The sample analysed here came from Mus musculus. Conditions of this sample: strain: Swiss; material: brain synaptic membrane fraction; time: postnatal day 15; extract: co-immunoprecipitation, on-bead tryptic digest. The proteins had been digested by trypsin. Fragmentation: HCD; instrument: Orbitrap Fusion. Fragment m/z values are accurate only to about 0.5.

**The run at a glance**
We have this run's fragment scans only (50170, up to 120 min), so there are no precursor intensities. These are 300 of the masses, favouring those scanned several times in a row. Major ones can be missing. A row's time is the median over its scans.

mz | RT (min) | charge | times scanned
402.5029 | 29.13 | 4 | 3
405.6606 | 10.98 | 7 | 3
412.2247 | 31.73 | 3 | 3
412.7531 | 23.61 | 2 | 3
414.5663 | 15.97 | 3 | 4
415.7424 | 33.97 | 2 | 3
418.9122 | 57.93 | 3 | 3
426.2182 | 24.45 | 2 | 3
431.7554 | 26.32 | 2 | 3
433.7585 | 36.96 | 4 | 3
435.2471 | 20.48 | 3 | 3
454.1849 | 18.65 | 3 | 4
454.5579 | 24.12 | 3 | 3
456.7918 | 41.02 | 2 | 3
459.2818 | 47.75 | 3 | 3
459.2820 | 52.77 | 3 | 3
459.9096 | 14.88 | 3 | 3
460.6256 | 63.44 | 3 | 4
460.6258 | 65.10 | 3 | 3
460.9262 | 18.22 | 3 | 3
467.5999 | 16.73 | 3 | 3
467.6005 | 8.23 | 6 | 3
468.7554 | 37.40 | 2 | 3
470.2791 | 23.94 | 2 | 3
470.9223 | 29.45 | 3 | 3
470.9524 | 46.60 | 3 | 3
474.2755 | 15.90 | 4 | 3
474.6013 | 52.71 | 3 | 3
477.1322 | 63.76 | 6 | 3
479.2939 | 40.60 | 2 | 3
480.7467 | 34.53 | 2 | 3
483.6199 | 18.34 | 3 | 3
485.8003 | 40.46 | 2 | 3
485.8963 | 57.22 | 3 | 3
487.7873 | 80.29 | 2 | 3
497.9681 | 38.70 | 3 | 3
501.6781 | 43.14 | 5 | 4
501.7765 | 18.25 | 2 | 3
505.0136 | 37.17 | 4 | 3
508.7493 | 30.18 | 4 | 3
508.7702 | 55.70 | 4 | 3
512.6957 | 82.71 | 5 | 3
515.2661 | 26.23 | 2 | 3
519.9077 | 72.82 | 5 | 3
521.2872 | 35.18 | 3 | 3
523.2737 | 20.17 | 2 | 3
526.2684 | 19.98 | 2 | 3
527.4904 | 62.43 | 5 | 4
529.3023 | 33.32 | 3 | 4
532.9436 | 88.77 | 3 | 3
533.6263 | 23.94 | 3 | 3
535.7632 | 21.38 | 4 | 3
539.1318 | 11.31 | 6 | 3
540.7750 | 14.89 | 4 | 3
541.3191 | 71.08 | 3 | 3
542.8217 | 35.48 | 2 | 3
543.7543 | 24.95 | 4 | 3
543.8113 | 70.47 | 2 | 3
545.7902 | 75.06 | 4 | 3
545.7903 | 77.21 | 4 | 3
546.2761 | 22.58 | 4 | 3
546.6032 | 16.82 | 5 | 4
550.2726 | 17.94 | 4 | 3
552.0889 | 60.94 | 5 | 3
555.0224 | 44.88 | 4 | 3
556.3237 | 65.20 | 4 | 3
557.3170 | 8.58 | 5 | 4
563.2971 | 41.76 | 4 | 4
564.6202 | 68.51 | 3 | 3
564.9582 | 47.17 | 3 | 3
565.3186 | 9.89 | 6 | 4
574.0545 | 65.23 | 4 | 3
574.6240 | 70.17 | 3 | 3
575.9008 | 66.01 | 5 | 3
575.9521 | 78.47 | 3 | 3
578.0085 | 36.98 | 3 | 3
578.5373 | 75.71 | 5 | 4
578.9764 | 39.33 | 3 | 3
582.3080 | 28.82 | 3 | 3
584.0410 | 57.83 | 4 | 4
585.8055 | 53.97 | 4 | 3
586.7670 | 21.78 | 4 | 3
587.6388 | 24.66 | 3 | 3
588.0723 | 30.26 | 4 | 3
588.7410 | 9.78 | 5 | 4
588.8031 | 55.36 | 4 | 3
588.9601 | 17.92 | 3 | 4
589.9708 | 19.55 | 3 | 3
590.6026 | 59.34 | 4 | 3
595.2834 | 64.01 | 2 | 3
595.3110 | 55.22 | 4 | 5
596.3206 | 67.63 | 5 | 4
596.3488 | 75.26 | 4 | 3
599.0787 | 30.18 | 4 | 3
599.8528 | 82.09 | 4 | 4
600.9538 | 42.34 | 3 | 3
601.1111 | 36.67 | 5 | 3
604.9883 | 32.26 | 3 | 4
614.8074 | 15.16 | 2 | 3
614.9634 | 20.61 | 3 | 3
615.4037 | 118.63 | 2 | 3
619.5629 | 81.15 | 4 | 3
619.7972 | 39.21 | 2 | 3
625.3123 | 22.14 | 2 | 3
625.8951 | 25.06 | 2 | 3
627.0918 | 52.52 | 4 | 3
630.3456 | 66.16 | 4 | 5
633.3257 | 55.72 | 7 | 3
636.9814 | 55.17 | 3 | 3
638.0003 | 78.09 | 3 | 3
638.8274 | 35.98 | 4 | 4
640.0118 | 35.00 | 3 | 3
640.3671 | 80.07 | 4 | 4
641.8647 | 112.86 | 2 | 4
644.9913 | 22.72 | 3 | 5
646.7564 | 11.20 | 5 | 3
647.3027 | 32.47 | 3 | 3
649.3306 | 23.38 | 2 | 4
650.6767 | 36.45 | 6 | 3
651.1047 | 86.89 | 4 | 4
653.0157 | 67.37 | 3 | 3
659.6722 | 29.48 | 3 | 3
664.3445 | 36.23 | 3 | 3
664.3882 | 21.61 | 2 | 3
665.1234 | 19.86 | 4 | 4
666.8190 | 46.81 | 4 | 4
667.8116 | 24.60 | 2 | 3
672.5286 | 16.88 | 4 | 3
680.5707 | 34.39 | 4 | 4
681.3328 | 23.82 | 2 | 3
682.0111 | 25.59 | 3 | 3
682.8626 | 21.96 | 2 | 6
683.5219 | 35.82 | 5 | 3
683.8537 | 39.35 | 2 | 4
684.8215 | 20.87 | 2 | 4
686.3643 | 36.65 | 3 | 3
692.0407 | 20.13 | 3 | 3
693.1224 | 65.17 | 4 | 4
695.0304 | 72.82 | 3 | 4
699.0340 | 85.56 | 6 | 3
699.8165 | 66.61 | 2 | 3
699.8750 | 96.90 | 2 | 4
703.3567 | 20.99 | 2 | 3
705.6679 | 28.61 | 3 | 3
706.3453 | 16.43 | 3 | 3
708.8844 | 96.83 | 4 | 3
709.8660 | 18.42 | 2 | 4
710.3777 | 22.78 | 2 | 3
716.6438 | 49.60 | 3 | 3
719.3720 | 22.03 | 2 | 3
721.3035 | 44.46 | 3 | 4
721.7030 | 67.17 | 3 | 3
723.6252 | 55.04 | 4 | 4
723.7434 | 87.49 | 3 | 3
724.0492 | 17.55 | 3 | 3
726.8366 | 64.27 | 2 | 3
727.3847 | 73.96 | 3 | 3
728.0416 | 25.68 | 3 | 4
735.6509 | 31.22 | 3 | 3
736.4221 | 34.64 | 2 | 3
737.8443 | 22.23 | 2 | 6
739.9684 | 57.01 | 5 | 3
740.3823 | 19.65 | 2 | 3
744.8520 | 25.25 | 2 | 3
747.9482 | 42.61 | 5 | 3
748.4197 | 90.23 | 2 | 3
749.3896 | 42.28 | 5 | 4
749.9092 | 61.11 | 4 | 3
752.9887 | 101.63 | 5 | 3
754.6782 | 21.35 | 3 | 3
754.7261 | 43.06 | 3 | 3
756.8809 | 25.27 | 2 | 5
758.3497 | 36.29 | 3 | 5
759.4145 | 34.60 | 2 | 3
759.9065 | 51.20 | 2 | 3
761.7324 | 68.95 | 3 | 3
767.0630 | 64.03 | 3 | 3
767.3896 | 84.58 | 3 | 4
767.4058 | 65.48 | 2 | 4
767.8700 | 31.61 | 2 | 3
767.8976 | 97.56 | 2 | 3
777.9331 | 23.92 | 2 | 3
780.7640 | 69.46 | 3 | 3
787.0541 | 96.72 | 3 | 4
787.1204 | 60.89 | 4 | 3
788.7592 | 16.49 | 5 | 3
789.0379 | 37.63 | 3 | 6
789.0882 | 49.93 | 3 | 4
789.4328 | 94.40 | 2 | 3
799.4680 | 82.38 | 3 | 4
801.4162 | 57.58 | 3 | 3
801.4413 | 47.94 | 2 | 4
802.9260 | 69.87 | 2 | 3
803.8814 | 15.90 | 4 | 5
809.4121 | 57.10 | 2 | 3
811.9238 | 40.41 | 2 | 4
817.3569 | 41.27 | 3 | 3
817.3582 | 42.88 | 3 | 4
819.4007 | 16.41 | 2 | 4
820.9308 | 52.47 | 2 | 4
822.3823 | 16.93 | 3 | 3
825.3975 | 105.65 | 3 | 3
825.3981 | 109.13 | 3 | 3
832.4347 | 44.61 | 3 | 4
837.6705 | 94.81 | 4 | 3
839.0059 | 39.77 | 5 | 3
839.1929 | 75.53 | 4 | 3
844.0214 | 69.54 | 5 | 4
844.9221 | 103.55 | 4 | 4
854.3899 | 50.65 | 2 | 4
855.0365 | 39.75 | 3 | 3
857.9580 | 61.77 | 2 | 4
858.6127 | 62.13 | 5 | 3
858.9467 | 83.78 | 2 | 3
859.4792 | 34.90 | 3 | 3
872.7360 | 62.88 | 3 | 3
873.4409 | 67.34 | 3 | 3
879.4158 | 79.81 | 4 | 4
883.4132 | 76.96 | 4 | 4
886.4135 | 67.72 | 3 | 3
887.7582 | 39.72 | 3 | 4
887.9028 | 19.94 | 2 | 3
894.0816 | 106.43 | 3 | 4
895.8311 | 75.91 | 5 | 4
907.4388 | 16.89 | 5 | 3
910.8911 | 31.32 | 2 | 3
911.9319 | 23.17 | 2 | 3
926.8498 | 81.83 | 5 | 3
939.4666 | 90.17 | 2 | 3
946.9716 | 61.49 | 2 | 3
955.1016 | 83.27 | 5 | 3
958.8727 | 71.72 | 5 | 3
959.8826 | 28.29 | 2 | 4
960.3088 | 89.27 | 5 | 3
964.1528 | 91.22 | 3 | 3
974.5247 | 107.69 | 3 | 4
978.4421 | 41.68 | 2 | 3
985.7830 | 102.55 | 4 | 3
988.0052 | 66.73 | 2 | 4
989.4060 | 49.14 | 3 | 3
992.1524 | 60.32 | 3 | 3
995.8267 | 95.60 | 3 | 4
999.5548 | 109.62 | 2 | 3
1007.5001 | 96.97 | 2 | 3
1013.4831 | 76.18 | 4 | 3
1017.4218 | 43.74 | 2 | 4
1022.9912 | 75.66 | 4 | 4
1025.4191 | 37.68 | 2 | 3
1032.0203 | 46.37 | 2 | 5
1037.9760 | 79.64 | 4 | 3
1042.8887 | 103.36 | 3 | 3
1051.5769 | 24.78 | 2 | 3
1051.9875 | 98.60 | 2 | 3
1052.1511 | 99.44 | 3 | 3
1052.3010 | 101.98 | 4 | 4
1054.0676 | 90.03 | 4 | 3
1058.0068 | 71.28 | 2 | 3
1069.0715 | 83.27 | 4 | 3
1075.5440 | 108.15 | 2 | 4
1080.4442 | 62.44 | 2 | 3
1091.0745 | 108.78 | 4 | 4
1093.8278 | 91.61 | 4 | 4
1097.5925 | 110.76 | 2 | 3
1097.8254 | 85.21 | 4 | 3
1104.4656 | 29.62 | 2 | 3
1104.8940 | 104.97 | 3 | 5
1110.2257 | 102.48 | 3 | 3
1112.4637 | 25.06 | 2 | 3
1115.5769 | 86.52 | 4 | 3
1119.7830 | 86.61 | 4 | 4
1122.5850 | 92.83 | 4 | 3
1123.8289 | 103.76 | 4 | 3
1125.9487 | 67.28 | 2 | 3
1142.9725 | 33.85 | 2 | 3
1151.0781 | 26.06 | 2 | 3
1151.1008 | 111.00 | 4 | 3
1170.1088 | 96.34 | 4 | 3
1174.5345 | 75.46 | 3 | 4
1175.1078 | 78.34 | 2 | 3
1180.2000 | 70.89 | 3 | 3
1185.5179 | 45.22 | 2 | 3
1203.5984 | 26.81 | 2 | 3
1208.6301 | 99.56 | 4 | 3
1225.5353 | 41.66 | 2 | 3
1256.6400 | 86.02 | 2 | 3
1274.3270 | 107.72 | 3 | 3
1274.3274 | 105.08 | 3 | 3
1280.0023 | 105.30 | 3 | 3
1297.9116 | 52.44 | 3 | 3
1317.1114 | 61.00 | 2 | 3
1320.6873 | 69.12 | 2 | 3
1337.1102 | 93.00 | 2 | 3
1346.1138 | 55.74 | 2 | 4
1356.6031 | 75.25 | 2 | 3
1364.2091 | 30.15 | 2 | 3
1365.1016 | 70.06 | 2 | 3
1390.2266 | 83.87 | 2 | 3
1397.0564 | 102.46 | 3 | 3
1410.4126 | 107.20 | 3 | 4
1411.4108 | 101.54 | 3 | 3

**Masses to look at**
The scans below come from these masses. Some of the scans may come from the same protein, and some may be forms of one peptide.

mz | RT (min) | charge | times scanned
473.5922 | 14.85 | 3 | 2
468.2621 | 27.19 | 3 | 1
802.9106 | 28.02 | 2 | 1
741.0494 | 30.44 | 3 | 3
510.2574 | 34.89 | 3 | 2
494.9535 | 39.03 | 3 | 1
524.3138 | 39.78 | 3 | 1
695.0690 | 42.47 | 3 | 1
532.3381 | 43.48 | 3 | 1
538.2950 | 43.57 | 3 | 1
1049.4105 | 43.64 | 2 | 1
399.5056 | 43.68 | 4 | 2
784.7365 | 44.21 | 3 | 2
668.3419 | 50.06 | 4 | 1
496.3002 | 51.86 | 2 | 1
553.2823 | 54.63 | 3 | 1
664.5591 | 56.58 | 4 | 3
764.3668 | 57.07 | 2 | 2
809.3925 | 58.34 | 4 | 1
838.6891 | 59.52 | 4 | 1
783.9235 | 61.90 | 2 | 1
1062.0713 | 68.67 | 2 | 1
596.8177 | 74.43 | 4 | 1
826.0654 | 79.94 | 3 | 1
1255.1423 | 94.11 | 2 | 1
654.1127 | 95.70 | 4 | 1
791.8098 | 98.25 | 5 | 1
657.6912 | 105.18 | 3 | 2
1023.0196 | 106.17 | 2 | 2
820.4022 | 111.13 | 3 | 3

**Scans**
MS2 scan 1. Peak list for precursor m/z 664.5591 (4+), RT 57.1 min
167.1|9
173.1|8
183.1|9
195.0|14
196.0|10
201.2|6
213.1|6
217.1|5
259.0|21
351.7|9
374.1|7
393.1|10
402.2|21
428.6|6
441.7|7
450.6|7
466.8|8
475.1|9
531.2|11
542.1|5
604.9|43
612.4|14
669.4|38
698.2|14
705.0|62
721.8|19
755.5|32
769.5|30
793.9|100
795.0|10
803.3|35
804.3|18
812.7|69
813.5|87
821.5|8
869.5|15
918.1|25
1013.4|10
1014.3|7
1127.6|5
Best candidate: EM[Oxidation]DTARTPLSEAEFEEIMNRNR
Certainty: confident
From: Cleavage and polyadenylation specificity factor subunit 6 (Cpsf6, Q6NVF9)
Fragment matches:
ion	m/z
y6	803.3
y7(2+)	466.8
y8(2+)	531.2
y9(2+)	604.9
y10(2+)	669.4
y11(2+)	705.0
y12(2+)	769.5
y13(2+)	812.7
y14(2+)	869.5
y15(3+)	612.4
y17(3+)	698.2
y18(3+)	721.8
y19(3+)	755.5
y20(3+)	793.9
b7	821.5
b2-H2O	259.0
b3-H2O	374.1
b4-H2O	475.1
b9-H2O	1013.4
y6(2+) or b7-H2O(2+)	402.2
y15(2+) or b16-H2O(2+)	918.1
y6 iso1	804.3
b9-H2O iso1	1014.3

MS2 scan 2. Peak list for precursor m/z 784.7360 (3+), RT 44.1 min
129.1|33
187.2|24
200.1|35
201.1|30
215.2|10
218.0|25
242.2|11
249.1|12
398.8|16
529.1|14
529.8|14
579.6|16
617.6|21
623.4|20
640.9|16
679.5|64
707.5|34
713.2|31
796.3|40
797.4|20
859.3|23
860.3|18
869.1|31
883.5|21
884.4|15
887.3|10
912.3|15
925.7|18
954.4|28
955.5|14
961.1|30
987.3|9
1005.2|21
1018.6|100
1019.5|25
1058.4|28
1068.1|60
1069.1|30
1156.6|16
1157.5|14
Best candidate: [Gln->pyro-Glu]-QHFESKHPKTPLPPELADVQA
Certainty: probable
From: Zinc finger protein 706 (Znf706, Q9D115)
Fragment matches:
ion	m/z
y2	218.0
b2	249.1
b12(2+)	707.5
b15(2+)	869.1
b16(2+)	925.7
b16(3+)	617.6
b17(2+)	961.1
b18(2+)	1018.6
b18(3+)	679.5
b19(2+)	1068.1
y2-H2O	200.1
b7-H2O	859.3

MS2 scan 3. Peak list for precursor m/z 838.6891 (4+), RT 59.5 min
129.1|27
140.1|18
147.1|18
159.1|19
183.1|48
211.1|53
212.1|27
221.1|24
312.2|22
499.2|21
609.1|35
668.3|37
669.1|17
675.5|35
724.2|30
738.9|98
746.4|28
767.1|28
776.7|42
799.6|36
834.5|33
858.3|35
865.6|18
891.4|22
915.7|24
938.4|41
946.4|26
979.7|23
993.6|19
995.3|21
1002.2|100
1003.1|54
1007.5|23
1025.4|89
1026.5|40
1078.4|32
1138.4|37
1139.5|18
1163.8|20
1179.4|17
Best candidate: GTLQVPKPFSGPVRLHSSNPNLSTLDFGEEK
Certainty: probable
From: a variant or close relative of Oxysterol-binding protein-related protein 3 (Osbpl3, Q9DBS9)
Fragment matches:
ion	m/z
y1	147.1
y5	609.1
y6	724.2
y8	938.4
y9	1025.4
y10	1138.4
y12(2+)	675.5
b2	159.1
b5	499.2
b16(2+)	858.3
b19(2+)	1002.2
b19(3+)	668.3
b21(3+)	738.9
b22(3+)	776.7
y9-H2O	1007.5
y9 iso1	1026.5
y10 iso1	1139.5

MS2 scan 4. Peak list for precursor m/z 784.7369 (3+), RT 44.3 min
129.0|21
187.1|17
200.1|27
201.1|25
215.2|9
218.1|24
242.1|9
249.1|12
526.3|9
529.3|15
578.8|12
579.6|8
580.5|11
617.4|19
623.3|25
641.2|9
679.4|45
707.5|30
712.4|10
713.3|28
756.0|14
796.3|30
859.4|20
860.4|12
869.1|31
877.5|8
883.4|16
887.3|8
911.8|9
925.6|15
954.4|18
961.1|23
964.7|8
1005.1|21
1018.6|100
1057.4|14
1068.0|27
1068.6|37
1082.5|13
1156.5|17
Same precursor as scan 2 and at about the same time. Recurring here: that scan's b12(2+), b15(2+), b16(2+), b17(2+), b18(2+), b18(3+), b19(2+) and y2.
Best candidate: [Gln->pyro-Glu]-QHFESKHPKTPLPPELADVQA
Certainty: probable
From: Zinc finger protein 706 (Znf706, Q9D115)
Fragment matches:
ion	m/z
y2	218.1
b2	249.1
b7	877.5
b12(2+)	707.5
b13(2+)	756.0
b15(2+)	869.1
b16(2+)	925.6
b17(2+)	961.1
b17(3+)	641.2
b18(2+)	1018.6
b18(3+)	679.4
b19(2+)	1068.0
y2-H2O	200.1
b7-H2O	859.4
a6 or b19(3+)	712.4
b7-H2O iso1	860.4

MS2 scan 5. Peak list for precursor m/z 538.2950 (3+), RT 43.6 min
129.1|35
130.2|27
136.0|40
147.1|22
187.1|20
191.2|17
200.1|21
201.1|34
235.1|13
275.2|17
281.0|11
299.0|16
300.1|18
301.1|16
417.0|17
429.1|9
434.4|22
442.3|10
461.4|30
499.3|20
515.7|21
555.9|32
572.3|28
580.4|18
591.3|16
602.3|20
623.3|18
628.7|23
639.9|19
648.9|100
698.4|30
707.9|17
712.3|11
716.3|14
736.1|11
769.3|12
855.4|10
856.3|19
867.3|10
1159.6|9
Compared with scan 2, this peptide measures about 739.32 Da lighter. Shifted by that mass, divided by the ion's charge: scan 2's b15(2+) to 499.3 (b9(2+) here), b16(2+) to 555.9 (b10(2+) here), b17(2+) to 591.3 (b11(2+) here), b18(2+) to 648.9 (b12(2+) here), b19(2+) to 698.4 (b13(2+) here).
Best candidate: HPKTPLPPELADVQA
Certainty: confident
From: Zinc finger protein 706 (Znf706, Q9D115)
Fragment matches:
ion	m/z
b2	235.1
b9(2+)	499.3
b10(2+)	555.9
b11(2+)	591.3
b12(2+)	648.9
b13(2+)	698.4
y2-H2O	200.1
y2-NH3	201.1
y3-NH3	300.1
b12-H2O(2+)	639.9

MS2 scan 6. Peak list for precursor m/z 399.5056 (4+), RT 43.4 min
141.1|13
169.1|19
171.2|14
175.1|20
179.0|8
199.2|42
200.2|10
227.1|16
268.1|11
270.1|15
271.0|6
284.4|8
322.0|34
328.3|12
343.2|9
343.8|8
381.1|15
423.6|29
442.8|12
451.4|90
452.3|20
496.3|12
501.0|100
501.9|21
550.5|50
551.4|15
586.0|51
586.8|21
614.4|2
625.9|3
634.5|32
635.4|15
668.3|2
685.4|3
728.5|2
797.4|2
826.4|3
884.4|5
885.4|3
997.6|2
Best candidate: LITPAVVSERLKIR
Certainty: confident
From: Small ribosomal subunit protein eS25 (Rps25, P62852)
Fragment matches:
ion	m/z
y1	175.1
y5	685.4
y5(2+)	343.2
y7(2+)	451.4
y8(2+)	501.0
y9(2+)	550.5
y10(2+)	586.0
y11(2+)	634.5
y11(3+)	423.6
b2	227.1
b3	328.3
b5	496.3
y2-H2O	270.1
y6-NH3	797.4
y7-NH3	884.4
a2	199.2
y7-NH3 iso1	885.4

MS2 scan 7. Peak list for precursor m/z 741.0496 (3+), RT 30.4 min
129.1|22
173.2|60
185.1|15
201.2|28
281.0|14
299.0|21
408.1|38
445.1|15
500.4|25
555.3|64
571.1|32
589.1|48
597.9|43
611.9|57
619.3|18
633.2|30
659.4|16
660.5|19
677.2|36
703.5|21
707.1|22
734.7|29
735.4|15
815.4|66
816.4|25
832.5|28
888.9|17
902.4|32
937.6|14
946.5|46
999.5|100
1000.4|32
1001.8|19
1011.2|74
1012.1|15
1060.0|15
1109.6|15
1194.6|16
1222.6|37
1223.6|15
Best candidate: SIEDLHRGSNLPSPVGNSVSR
Certainty: probable
From: Formin-like protein 2 (Fmnl2, A2APV2)
Fragment matches:
ion	m/z
y6	619.3
y8	815.4
y9	902.4
y10	999.5
y10(2+)	500.4
y16(2+)	832.5
y17(2+)	888.9
y18(2+)	946.5
y19(2+)	1011.2
b2	201.2
b4	445.1
b10	1109.6
b10(2+)	555.3
b11	1222.6
b11(2+)	611.9
b12(2+)	660.5
y18-H2O(2+)	937.6
a2	173.2
y8(2+) or b11(3+)	408.1
y8 iso1	816.4
y10 iso1	1000.4
b11 iso1	1223.6

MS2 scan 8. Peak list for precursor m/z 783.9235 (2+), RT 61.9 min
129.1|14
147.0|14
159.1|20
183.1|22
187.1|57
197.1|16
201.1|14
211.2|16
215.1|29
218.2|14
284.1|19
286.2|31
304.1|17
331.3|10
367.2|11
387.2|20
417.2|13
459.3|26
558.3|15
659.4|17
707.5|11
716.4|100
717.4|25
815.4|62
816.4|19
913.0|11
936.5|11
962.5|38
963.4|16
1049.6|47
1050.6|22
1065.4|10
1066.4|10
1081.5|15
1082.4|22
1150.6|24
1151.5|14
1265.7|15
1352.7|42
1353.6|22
Best candidate: LTSDTSFVGTVGALAK
Certainty: confident
From: Testis-specific Y-encoded-like protein 5 (Tspyl5, Q69ZB3)
Fragment matches:
ion	m/z
y1	147.0
y2	218.2
y3	331.3
y5	459.3
y6	558.3
y7	659.4
y8	716.4
y9	815.4
y10	962.5
y11	1049.6
y12	1150.6
y13	1265.7
y14	1352.7
b2	215.1
b4	417.2
y1-H2O	129.1
y2-NH3	201.1
b2-H2O	197.1
b3-H2O	284.1
a2	187.1
y8 iso1	717.4
y9 iso1	816.4
y10 iso1	963.4
y11 iso1	1050.6
y12 iso1	1151.5
y14 iso1	1353.6

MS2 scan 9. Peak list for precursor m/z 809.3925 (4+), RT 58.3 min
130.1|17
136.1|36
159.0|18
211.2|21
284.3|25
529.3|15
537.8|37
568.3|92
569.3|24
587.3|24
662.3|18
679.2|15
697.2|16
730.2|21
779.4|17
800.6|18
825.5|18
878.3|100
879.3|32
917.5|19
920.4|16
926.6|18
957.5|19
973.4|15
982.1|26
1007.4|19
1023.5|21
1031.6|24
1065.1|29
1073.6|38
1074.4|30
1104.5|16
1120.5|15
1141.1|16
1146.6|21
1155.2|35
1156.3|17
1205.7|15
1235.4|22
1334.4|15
Best candidate: QGSRQDSWEVVEGLRGEMTYTQEPPVQK
Certainty: probable
From: Oxysterol-binding protein-related protein 3 (Osbpl3, Q9DBS9)
Fragment matches:
ion	m/z
y5	568.3
y6	697.2
y7	825.5
y8	926.6
y16(2+)	917.5
y17(2+)	982.1
y18(2+)	1031.6
b9(2+)	537.8
b13(2+)	730.2
b17(2+)	957.5
b19(2+)	1073.6
b20(2+)	1155.2
b21(2+)	1205.7
b23(2+)	1334.4
y1-NH3	130.1
Y immonium	136.1
W immonium	159.0
y5 iso1	569.3

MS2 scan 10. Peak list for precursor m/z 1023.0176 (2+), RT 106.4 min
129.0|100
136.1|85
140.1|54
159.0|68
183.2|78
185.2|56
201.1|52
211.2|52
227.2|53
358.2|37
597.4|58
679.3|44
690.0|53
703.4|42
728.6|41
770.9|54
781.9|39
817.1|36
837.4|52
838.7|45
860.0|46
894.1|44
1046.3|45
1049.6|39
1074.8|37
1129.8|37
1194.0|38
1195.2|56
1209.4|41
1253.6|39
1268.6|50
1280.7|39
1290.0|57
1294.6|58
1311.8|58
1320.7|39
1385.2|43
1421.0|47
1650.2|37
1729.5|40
Best candidate: no confident match

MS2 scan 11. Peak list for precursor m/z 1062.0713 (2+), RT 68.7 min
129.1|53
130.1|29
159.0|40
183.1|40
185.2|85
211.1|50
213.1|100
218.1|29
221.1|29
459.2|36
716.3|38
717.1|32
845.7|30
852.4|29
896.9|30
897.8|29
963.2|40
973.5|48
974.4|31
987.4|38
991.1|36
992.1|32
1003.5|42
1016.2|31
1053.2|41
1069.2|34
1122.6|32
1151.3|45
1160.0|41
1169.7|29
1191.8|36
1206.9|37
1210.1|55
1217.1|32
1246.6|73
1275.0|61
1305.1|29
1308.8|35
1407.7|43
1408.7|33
Against scan 8, the neutral mass is about 556.30 Da heavier. Shared peaks include scan 8's y2, y5 and y8. Shifted by that mass: scan 8's b4 to 973.5 (b9 here).
Best candidate: SLAERLTSDTSFVGTVGALAK
Certainty: probable
From: Testis-specific Y-encoded-like protein 5 (Tspyl5, Q69ZB3)
Fragment matches:
ion	m/z
y2	218.1
y5	459.2
y8	716.3
b9	973.5
b13	1407.7
b18(2+)	896.9
y1-H2O	129.1
b2-H2O	183.1
b17-H2O(2+)	852.4
precursor-H2O(2+)	1053.2
b9 iso1	974.4
b13 iso1	1408.7

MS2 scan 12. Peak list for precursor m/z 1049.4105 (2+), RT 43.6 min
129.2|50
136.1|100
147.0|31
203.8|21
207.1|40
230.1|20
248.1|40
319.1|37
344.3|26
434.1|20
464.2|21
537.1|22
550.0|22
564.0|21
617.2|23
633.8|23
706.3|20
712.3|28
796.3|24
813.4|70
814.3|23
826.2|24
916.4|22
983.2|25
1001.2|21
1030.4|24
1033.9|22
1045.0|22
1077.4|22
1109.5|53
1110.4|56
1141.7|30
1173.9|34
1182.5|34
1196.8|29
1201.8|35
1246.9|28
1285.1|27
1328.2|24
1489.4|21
Best candidate: no peptide assigned

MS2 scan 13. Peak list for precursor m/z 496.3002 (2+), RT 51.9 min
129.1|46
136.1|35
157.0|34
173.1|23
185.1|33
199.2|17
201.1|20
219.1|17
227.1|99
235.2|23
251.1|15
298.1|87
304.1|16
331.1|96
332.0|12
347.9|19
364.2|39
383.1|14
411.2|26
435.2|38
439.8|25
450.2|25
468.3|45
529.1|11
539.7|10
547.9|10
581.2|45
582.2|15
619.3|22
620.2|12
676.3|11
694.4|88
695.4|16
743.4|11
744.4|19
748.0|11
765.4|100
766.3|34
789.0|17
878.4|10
Best candidate: [Acetyl]-ALALIHPSK
Certainty: confident
From: Zinc finger and SCAN domain-containing protein 26 (Zscan26, Q5RJ54)
Fragment matches:
ion	m/z
y3	331.1
y4	468.3
y5	581.2
y6	694.4
y6(2+)	347.9
y7	765.4
y8	878.4
y8(2+)	439.8
b2	227.1
b3	298.1
b4	411.2
y1-H2O	129.1
y4-H2O	450.2
a2	199.2
y5 iso1	582.2
y6 iso1	695.4
y7 iso1	766.3

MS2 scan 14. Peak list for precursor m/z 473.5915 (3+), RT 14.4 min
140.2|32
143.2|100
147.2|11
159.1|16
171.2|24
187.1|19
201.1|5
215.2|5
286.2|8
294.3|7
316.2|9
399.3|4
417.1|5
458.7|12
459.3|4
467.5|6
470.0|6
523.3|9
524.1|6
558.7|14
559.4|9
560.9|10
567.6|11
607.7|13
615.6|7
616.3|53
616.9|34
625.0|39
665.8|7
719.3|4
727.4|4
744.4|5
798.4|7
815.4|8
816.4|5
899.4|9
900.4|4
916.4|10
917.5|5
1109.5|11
Best candidate: SVVEAM[Oxidation]QRQARK
Certainty: probable
From: Histone-lysine N-methyltransferase ASH1L (Ash1l, Q99MY8)
Fragment matches:
ion	m/z
y1	147.2
y7(2+)	467.5
y9(2+)	567.6
y10(2+)	616.9
b2	187.1
b3	286.2
b8(2+)	459.3
b9(2+)	523.3
y7-NH3	916.4
b7-NH3	744.4
b8-H2O	899.4
a2	159.1

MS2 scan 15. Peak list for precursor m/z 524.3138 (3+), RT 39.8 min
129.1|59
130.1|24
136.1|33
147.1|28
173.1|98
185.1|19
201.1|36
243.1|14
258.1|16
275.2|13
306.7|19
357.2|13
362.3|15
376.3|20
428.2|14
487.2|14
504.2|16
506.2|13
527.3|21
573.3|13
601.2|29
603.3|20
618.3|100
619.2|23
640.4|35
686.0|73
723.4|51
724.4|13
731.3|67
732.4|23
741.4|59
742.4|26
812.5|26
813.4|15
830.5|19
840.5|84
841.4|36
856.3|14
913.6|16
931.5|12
Best candidate: SIARVLTVINQTQK
Certainty: confident
From: Large ribosomal subunit protein uL29 (Rpl35, Q6ZWV7)
Fragment matches:
ion	m/z
y1	147.1
y2	275.2
y3	376.3
y4	504.2
y5	618.3
y6	731.3
y7	830.5
y8	931.5
y12(2+)	686.0
b2	201.1
b4	428.2
b5	527.3
b6	640.4
b7	741.4
b8	840.5
y1-H2O	129.1
y2-NH3	258.1
y4-NH3	487.2
y5-NH3	601.2
b7-H2O	723.4
b7-H2O(2+)	362.3
a2	173.1
y7-H2O or a8	812.5
y5 iso1	619.2
b7-H2O iso1	724.4
y6 iso1	732.4
b8 iso1	841.4

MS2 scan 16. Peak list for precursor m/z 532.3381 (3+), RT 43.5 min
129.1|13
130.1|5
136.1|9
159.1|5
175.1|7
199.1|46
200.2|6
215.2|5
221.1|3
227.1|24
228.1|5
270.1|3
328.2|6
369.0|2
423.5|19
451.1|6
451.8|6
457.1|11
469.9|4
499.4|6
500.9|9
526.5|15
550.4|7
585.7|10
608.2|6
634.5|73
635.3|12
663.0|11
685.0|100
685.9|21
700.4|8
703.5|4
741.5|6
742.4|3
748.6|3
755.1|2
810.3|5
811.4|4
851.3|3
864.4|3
The same neutral mass as scan 6, at another charge and at about the same time. Shared peaks include scan 6's b2, b3, y1, y8(2+), y9(2+), y10(2+), y11(2+) and y11(3+).
Best candidate: LITPAVVSERLKIR
Certainty: confident
From: Small ribosomal subunit protein eS25 (Rps25, P62852)
Fragment matches:
ion	m/z
y1	175.1
y8(2+)	500.9
y9(2+)	550.4
y10(2+)	585.7
y11(2+)	634.5
y11(3+)	423.5
y12(2+)	685.0
y12(3+)	457.1
y13(2+)	741.5
b2	227.1
b3	328.2
y2-H2O	270.1
a2	199.1
precursor-H2O(3+)	526.5

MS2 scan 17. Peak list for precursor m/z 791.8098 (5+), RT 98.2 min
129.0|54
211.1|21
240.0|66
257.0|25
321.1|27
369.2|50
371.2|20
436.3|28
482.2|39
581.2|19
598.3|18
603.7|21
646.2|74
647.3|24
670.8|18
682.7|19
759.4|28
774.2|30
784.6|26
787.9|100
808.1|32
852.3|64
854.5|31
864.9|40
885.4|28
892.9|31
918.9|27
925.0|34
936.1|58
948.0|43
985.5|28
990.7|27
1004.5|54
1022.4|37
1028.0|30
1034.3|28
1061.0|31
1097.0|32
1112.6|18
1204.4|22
Best candidate: QQELVQKEESTVFSQAIHYANRMSYLLLPLDSSK via the M+2 peak
Certainty: confident
From: Myotubularin-related protein 5 (Sbf1, Q6ZPE2)
Fragment matches:
ion	m/z
y3	321.1
y4	436.3
y6	646.2
y7	759.4
y9	985.5
y17(2+)	1004.5
y18(2+)	1061.0
y19(2+)	1097.0
y21(2+)	1204.4
y22(3+)	852.3
y23(3+)	885.4
y24(3+)	918.9
y25(3+)	948.0
b2	257.0
b5	598.3
b7	854.5
b9	1112.6
b3-NH3	369.2
b4-NH3	482.2
b5-NH3	581.2
y1-H2O or b2(2+)	129.0
b13(2+) or y20(3+)	774.2
b24(3+) or y16(2+)	936.1
b26(3+) or y27-H2O(3+)	1028.0
precursor-H2O(5+)	787.9
y6 iso1	647.3

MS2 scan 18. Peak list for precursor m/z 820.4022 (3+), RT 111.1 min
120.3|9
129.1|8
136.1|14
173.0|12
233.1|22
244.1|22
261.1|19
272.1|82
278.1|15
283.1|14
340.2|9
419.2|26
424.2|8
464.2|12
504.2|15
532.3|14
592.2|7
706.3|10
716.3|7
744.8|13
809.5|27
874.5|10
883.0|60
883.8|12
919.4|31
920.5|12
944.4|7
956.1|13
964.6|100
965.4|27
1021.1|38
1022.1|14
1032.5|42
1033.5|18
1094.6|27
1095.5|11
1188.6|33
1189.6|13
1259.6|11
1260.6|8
Best candidate: DGVFLYFEDNAGVIVNNKGEMK
Certainty: confident
From: Large ribosomal subunit protein uL14 (Rpl23, P62830)
Fragment matches:
ion	m/z
y2	278.1
y4	464.2
y4(2+)	233.1
y5	592.2
y6	706.3
y8	919.4
y9	1032.5
y11	1188.6
y12	1259.6
y14(2+)	744.8
y15(2+)	809.5
y16(2+)	883.0
y17(2+)	964.6
y18(2+)	1021.1
y19(2+)	1094.6
b2	173.0
b3	272.1
b4	419.2
b5	532.3
y1-H2O	129.1
y2-NH3	261.1
a3	244.1
a5	504.2
Y immonium	136.1
y8 iso1	920.5
y9 iso1	1033.5
y11 iso1	1189.6
y12 iso1	1260.6

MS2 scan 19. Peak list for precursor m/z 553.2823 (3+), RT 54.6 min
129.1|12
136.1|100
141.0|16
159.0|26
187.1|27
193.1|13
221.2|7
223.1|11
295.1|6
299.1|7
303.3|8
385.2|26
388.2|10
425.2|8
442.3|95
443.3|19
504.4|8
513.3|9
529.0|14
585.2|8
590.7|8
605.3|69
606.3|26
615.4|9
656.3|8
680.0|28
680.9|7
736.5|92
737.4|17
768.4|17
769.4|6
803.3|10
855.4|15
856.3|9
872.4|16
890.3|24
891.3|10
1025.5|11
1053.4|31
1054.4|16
Best candidate: GELERAFSYYGPLR
Certainty: confident
From: Serine/arginine-rich splicing factor 7 (Srsf7, Q8BL97)
Fragment matches:
ion	m/z
y3	385.2
y3(2+)	193.1
y4	442.3
y5	605.3
y5(2+)	303.3
y6	768.4
y7	855.4
y10(2+)	615.4
y11(2+)	680.0
y12(2+)	736.5
b2	187.1
b5	585.2
b6	656.3
b7	803.3
b8	890.3
b9	1053.4
y4-NH3	425.2
b8-H2O	872.4
a2	159.0
Y immonium	136.1
y4 iso1	443.3
y5 iso1	606.3
y6 iso1	769.4
y7 iso1	856.3
b8 iso1	891.3
b9 iso1	1054.4

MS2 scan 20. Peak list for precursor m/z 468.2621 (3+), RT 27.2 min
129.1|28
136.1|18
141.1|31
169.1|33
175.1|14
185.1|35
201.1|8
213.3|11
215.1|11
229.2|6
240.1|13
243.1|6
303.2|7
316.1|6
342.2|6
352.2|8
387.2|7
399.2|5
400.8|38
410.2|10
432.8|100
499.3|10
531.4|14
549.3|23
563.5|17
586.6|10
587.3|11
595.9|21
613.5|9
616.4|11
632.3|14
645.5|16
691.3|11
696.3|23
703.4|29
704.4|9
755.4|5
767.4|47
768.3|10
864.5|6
Best candidate: IVELEKQLM[Oxidation]QR
Certainty: confident
From: Formin-like protein 2 (Fmnl2, A2APV2)
Fragment matches:
ion	m/z
y1	175.1
y2	303.2
y4	563.5
y5	691.3
y6(2+)	410.2
y8(2+)	531.4
y9(2+)	595.9
y10(2+)	645.5
b2	213.3
b3	342.2
a2	185.1

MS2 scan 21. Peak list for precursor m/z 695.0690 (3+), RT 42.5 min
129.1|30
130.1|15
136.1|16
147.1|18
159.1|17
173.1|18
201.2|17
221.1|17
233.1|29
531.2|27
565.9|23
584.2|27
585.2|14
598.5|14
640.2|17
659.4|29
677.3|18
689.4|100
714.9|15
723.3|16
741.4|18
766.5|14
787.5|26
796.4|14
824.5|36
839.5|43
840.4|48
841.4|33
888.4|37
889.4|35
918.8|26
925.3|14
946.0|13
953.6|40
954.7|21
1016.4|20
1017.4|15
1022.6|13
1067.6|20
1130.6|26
Relative to scan 15, the neutral mass is about 512.27 Da heavier. The peaks in common include that scan's b2, b7 and b8. Moved by the same mass: scan 15's y1 to 659.4 (y5 here), y2 to 787.5 (y6 here), y3 to 888.4 (y7 here), y4 to 1016.4 (y8 here), y5 to 1130.6 (y9 here).
Best candidate: SIARVLTVINQTQKENLR
Certainty: confident
From: Large ribosomal subunit protein uL29 (Rpl35, Q6ZWV7)
Fragment matches:
ion	m/z
y4	531.2
y5	659.4
y6	787.5
y7	888.4
y8	1016.4
y9	1130.6
y9(2+)	565.9
b2	201.2
b7	741.4
b8	840.4
b9	953.6
b10	1067.6
b11(2+)	598.5
b7-H2O	723.3
b17-H2O(2+)	946.0
a2	173.1
precursor-H2O(3+)	689.4
b8 iso1	841.4
b9 iso1	954.7
y8 iso1	1017.4

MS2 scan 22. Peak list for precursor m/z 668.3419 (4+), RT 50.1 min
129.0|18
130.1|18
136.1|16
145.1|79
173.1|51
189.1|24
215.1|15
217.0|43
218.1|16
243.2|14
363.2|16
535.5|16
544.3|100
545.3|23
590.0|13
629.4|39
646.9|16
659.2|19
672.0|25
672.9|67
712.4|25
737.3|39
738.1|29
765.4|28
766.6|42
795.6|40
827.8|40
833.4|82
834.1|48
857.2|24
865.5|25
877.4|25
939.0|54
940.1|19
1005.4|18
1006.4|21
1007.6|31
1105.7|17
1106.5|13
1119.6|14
Best candidate: TANSSPVHFAEGQSGLPAFSPGRLSR
Certainty: confident
From: Voltage-dependent N-type calcium channel subunit alpha-1B (Cacna1b, O55017)
Fragment matches:
ion	m/z
y10(2+)	544.3
y12(2+)	629.4
y13(2+)	672.9
y14(2+)	737.3
y15(2+)	765.4
y17(2+)	865.5
y18(2+)	939.0
y19(2+)	1007.6
y19(3+)	672.0
y21(2+)	1105.7
y22(3+)	766.6
y23(3+)	795.6
b2	173.1
a2	145.1

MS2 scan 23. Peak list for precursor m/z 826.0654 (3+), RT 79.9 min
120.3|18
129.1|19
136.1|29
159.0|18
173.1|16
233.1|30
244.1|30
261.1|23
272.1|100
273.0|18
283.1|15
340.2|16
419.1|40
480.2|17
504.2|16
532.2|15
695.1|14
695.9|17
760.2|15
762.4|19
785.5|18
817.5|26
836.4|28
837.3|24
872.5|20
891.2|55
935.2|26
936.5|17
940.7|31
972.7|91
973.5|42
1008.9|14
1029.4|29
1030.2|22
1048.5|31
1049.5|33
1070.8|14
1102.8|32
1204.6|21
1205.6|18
Best candidate: DGVFLYFEDNAGVIVNN[Deamidated]KGEM[Oxidation]K
Certainty: unlikely
Next best: DGVFLYFEDNAGVIVN[Deamidated]NKGEM[Oxidation]K [unlikely]; DGVFLYFEDN[Deamidated]AGVIVNNKGEM[Oxidation]K [unlikely]; DGVFLYFEDNAGVIVNNKGEM[Oxidation]K via the M+1 peak [unlikely]
From: Large ribosomal subunit protein uL14 (Rpl23, P62830)
Fragment matches (first sequence):
ion	m/z
y4	480.2
y7	837.3
y8	936.5
y9	1049.5
y13(2+)	695.9
y16(2+)	891.2
y17(2+)	972.7
y18(2+)	1029.4
y19(2+)	1102.8
b2	173.1
b3	272.1
b4	419.1
b5	532.2
b17(2+)	935.2
y1-H2O	129.1
a3	244.1
a5	504.2
Y immonium	136.1

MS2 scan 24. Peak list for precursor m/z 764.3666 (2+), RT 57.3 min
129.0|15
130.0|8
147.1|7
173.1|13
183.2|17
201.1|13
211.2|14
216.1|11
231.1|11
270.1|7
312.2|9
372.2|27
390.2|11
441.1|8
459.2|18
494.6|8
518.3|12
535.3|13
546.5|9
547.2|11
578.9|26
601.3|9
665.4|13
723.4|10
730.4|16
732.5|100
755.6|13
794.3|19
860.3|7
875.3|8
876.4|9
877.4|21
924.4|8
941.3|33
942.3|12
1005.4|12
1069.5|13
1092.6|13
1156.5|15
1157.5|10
Best candidate: [Gln->pyro-Glu]-QFLSQFEM[Oxidation]QSRK
Certainty: confident
From: Cleavage and polyadenylation specificity factor subunit 6 (Cpsf6, Q6NVF9)
Fragment matches:
ion	m/z
y1	147.1
y3	390.2
y4	518.3
y5	665.4
y6	794.3
y7	941.3
y8	1069.5
y8(2+)	535.3
y9	1156.5
y9(2+)	578.9
b4	459.2
y1-H2O	129.0
y7-NH3	924.4
b4-H2O	441.1
a2	231.1
b3 or y3-H2O	372.2
precursor-H2O(2+)	755.6
y7 iso1	942.3
y9 iso1	1157.5

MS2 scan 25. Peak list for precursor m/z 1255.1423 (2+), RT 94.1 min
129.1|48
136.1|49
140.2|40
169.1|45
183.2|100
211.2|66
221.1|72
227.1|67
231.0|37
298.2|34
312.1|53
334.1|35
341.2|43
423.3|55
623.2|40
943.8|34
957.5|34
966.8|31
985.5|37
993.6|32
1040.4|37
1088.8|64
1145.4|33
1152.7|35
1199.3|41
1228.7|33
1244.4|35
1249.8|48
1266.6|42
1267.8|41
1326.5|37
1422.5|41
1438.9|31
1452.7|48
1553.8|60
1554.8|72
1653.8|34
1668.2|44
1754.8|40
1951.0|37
Best candidate: GYLPEPVTVTWNSGTLTNGVRTF
Certainty: probable
Fragment matches:
ion	m/z
y3	423.3
y11	1152.7
y12	1266.6
y13	1452.7
y14	1553.8
y20(2+)	1088.8
y21(2+)	1145.4
b2	221.1
b3	334.1
Y immonium	136.1
y12 iso1	1267.8
y14 iso1	1554.8

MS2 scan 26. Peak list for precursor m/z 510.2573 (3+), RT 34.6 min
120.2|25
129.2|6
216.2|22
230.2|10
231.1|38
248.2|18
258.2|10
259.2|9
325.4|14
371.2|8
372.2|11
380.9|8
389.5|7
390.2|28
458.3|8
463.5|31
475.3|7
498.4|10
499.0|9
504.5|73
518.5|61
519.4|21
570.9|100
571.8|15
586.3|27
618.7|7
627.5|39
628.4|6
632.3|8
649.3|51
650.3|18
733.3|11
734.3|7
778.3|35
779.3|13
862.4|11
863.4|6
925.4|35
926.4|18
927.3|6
Best candidate: QFLSQFEMQSRK
Certainty: confident
From: Cleavage and polyadenylation specificity factor subunit 6 (Cpsf6, Q6NVF9)
Fragment matches:
ion	m/z
y3	390.2
y5	649.3
y5(2+)	325.4
y6	778.3
y7	925.4
y7(2+)	463.5
y9(2+)	570.9
y10(2+)	627.5
y1-H2O	129.2
y5-NH3	632.3
b3-H2O	371.2
b4-H2O	458.3
b5-H2O	586.3
b6-H2O	733.3
b7-H2O	862.4
a2	248.2
y3-H2O or b3-NH3	372.2
precursor-H2O(3+)	504.5
F immonium	120.2
y5 iso1	650.3
y6 iso1	779.3
y7 iso1	926.4

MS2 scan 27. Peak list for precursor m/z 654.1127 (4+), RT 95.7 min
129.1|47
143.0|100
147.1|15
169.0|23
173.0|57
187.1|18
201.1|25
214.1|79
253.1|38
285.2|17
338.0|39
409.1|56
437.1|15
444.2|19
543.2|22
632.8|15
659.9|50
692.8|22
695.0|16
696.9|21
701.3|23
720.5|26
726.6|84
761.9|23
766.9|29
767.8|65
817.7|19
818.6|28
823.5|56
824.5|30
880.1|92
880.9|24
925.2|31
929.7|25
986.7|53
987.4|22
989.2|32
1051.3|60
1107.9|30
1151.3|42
Best candidate: AAAVSLENVLLDVKELQRGMDLTK
Certainty: confident
From: Formin-like protein 2 (Fmnl2, A2APV2)
Fragment matches:
ion	m/z
y1	147.1
y11(2+)	659.9
y13(2+)	766.9
y14(2+)	823.5
y15(2+)	880.1
y16(2+)	929.7
y17(2+)	986.7
y18(2+)	1051.3
y18(3+)	701.3
y19(2+)	1107.9
y20(2+)	1151.3
b2	143.0
b3	214.1
y1-H2O	129.1
a4	285.2
y20(3+) or b15-H2O(2+)	767.8

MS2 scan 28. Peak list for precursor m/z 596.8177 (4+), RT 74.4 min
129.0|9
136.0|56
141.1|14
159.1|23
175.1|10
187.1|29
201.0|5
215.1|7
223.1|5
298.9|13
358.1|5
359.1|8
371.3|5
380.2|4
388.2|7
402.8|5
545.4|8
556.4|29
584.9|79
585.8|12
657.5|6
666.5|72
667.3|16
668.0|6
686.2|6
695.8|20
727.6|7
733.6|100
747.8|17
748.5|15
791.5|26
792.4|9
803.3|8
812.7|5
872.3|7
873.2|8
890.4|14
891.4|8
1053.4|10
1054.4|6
Compared with scan 19, this peptide measures about 726.42 Da heavier. Recurring here: that scan's b2, b7, b8 and b9. Shifted by that mass, divided by the ion's charge: that scan's y3(2+) to 556.4 (y9(2+) here), y5(2+) to 666.5 (y11(2+) here).
Best candidate: GELERAFSYYGPLRTVWIAR
Certainty: confident
From: Serine/arginine-rich splicing factor 7 (Srsf7, Q8BL97)
Fragment matches:
ion	m/z
y1	175.1
y3	359.1
y4	545.4
y9(2+)	556.4
y10(2+)	584.9
y11(2+)	666.5
y12(2+)	747.8
y13(2+)	791.5
y17(3+)	695.8
b2	187.1
b4(2+)	215.1
b7	803.3
b8	890.4
b9	1053.4
y11-H2O(2+)	657.5
b8-H2O	872.3
y18(3+) or b13-H2O(2+)	733.6
Y immonium	136.0
W immonium	159.1
b8 iso1	891.4
b9 iso1	1054.4

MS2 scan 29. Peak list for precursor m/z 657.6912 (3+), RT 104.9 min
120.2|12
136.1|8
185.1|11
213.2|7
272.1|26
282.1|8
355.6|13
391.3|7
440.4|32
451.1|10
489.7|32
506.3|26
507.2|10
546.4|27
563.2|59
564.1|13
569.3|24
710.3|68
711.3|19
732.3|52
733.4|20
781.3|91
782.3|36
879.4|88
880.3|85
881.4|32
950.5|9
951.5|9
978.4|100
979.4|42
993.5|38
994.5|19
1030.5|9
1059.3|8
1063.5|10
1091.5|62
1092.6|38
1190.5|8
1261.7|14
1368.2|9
Best candidate: [Acetyl]-ARLADYFVLVAFGPHPR
Certainty: confident
From: Myotubularin-related protein 5 (Sbf1, Q6ZPE2)
Fragment matches:
ion	m/z
y2	272.1
y4	506.3
y5	563.2
y5(2+)	282.1
y6	710.3
y6(2+)	355.6
y7	781.3
y7(2+)	391.3
y9	993.5
b5	569.3
b6	732.3
b7	879.4
b8	978.4
b8(2+)	489.7
b9	1091.5
b9(2+)	546.4
b10	1190.5
b11	1261.7
a9	1063.5
b7(2+) or y8(2+)	440.4
Y immonium	136.1
y4 iso1	507.2
y5 iso1	564.1
y6 iso1	711.3
y7 iso1	782.3
b8 iso1	979.4
y9 iso1	994.5

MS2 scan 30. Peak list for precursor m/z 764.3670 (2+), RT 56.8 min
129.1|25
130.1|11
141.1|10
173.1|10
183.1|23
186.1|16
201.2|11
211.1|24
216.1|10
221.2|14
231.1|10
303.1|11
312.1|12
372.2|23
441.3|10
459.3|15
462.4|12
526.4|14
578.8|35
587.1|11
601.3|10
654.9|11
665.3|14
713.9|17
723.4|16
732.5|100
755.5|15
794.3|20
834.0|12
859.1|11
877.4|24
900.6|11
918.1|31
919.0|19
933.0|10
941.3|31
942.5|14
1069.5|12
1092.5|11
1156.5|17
Same precursor as scan 24. The peaks in common include scan 24's b4, y5, y6, y7, y8, y9 and y9(2+).
Best candidate: [Gln->pyro-Glu]-QFLSQFEM[Oxidation]QSRK
Certainty: confident
From: Cleavage and polyadenylation specificity factor subunit 6 (Cpsf6, Q6NVF9)
Fragment matches:
ion	m/z
y2	303.1
y5	665.3
y6	794.3
y7	941.3
y8	1069.5
y9	1156.5
y9(2+)	578.8
b3	372.2
b4	459.3
b5	587.1
y1-H2O	129.1
y7-H2O(2+)	462.4
b4-H2O	441.3
a2	231.1
precursor-H2O(2+)	755.5
y7 iso1	942.5

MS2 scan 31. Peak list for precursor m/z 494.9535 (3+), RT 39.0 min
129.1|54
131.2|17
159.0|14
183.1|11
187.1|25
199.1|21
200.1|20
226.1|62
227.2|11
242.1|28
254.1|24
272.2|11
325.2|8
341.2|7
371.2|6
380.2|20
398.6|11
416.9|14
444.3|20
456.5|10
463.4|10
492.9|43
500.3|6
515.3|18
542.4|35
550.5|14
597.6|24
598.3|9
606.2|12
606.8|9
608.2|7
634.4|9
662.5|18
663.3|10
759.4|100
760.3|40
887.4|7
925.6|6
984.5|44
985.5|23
Best candidate: GTLQVPKPFSGPVR
Certainty: confident
From: a variant or close relative of Oxysterol-binding protein-related protein 3 (Osbpl3, Q9DBS9)
Fragment matches:
ion	m/z
y3	371.2
y5	515.3
y7	759.4
y7(2+)	380.2
y8	887.4
y8(2+)	444.3
y9	984.5
y9(2+)	492.9
y10(2+)	542.4
y11(2+)	606.2
b2	159.0
b3	272.2
b3-H2O	254.1
y7 iso1	760.3
y9 iso1	985.5

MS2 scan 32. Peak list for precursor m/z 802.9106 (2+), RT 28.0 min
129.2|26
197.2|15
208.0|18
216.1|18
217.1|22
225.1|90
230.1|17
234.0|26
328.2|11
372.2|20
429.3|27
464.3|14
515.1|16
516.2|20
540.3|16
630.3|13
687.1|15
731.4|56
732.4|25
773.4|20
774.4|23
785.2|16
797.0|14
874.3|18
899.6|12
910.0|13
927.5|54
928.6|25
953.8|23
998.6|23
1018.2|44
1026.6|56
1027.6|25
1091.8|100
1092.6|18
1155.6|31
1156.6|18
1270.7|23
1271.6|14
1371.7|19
Best candidate: VRISSSTPVVEDTQS
Certainty: confident
From: Formin-like protein 2 (Fmnl2, A2APV2)
Fragment matches:
ion	m/z
y2	234.0
y8	874.3
b6	630.3
b7	731.4
b9	927.5
b9(2+)	464.3
b10	1026.6
b11	1155.6
b12	1270.7
b13	1371.7
y2-H2O	216.1
y2-NH3	217.1
a10	998.6
b7 iso1	732.4
b9 iso1	928.6
b10 iso1	1027.6
b11 iso1	1156.6
b12 iso1	1271.6

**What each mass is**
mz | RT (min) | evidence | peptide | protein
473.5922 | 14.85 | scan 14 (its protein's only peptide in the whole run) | SVVEAM[Oxidation]QRQARK | Ash1l (rests on one peptide)
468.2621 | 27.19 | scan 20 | IVELEKQLM[Oxidation]QR | Fmnl2
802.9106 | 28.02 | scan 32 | VRISSSTPVVEDTQS | Fmnl2
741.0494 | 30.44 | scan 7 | SIEDLHRGSNLPSPVGNSVSR | Fmnl2
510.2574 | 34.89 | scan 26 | QFLSQFEMQSRK | Cpsf6
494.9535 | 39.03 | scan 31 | GTLQVPKPFSGPVR | a variant or close relative of Osbpl3
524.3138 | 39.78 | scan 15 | SIARVLTVINQTQK | Rpl35
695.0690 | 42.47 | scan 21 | SIARVLTVINQTQKENLR | Rpl35
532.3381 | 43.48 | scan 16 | LITPAVVSERLKIR | Rps25
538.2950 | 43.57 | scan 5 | HPKTPLPPELADVQA | Znf706
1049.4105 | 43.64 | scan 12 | no label | -
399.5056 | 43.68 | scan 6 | LITPAVVSERLKIR | Rps25
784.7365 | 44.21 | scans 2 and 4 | [Gln->pyro-Glu]-QHFESKHPKTPLPPELADVQA | Znf706
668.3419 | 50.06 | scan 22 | TANSSPVHFAEGQSGLPAFSPGRLSR | Cacna1b
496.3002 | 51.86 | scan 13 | [Acetyl]-ALALIHPSK | Zscan26
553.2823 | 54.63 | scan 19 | GELERAFSYYGPLR | Srsf7
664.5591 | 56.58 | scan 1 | EM[Oxidation]DTARTPLSEAEFEEIMNRNR | Cpsf6
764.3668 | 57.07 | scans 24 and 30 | [Gln->pyro-Glu]-QFLSQFEM[Oxidation]QSRK | Cpsf6
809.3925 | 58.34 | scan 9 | QGSRQDSWEVVEGLRGEMTYTQEPPVQK | Osbpl3
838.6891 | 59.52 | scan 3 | GTLQVPKPFSGPVRLHSSNPNLSTLDFGEEK | a variant or close relative of Osbpl3
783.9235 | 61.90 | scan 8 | LTSDTSFVGTVGALAK | Tspyl5
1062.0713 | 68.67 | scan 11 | SLAERLTSDTSFVGTVGALAK | Tspyl5
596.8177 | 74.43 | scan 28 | GELERAFSYYGPLRTVWIAR | Srsf7
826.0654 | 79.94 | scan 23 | DGVFLYFEDNAGVIVNN[Deamidated]KGEM[Oxidation]K (modification uncertain) | Rpl23
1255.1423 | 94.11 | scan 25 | GYLPEPVTVTWNSGTLTNGVRTF | -
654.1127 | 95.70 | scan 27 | AAAVSLENVLLDVKELQRGMDLTK | Fmnl2
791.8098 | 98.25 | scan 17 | QQELVQKEESTVFSQAIHYANRMSYLLLPLDSSK via the M+2 peak | Sbf1
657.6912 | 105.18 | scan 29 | [Acetyl]-ARLADYFVLVAFGPHPR | Sbf1
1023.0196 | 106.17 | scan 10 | no label | -
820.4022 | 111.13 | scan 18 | DGVFLYFEDNAGVIVNNKGEMK | Rpl23

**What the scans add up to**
- Scans 1, 24, 26 and 30: 2 peptides of Cleavage and polyadenylation specificity factor subunit 6 (Cpsf6, Q6NVF9). These scans cover residues 162-173 and 401-422 of its 551 residues.
- Scans 2, 4 and 5: 2 peptides of Zinc finger protein 706 (Znf706, Q9D115). These scans cover residues 56-76 of its 76 residues.
- Scans 3, 9 and 31: 3 peptides of Oxysterol-binding protein-related protein 3 (Osbpl3, Q9DBS9) or of its close relatives.
- Scans 7, 20, 27 and 32: 4 peptides of Formin-like protein 2 (Fmnl2, A2APV2). These scans cover residues 171-191, 420-430, 890-913 and 1072-1086 of its 1086 residues.
- Scans 8 and 11: 2 peptides of Testis-specific Y-encoded-like protein 5 (Tspyl5, Q69ZB3). These scans cover residues 105-125 of its 406 residues.
- Scans 15 and 21: 2 peptides of Large ribosomal subunit protein uL29 (Rpl35, Q6ZWV7). These scans cover residues 53-70 of its 123 residues.
- Scans 17 and 29: 2 peptides of Myotubularin-related protein 5 (Sbf1, Q6ZPE2). These scans cover residues 2-18 and 742-775 of its 1867 residues.
- Scans 19 and 28: 2 peptides of Serine/arginine-rich splicing factor 7 (Srsf7, Q8BL97). These scans cover residues 54-73 of its 267 residues.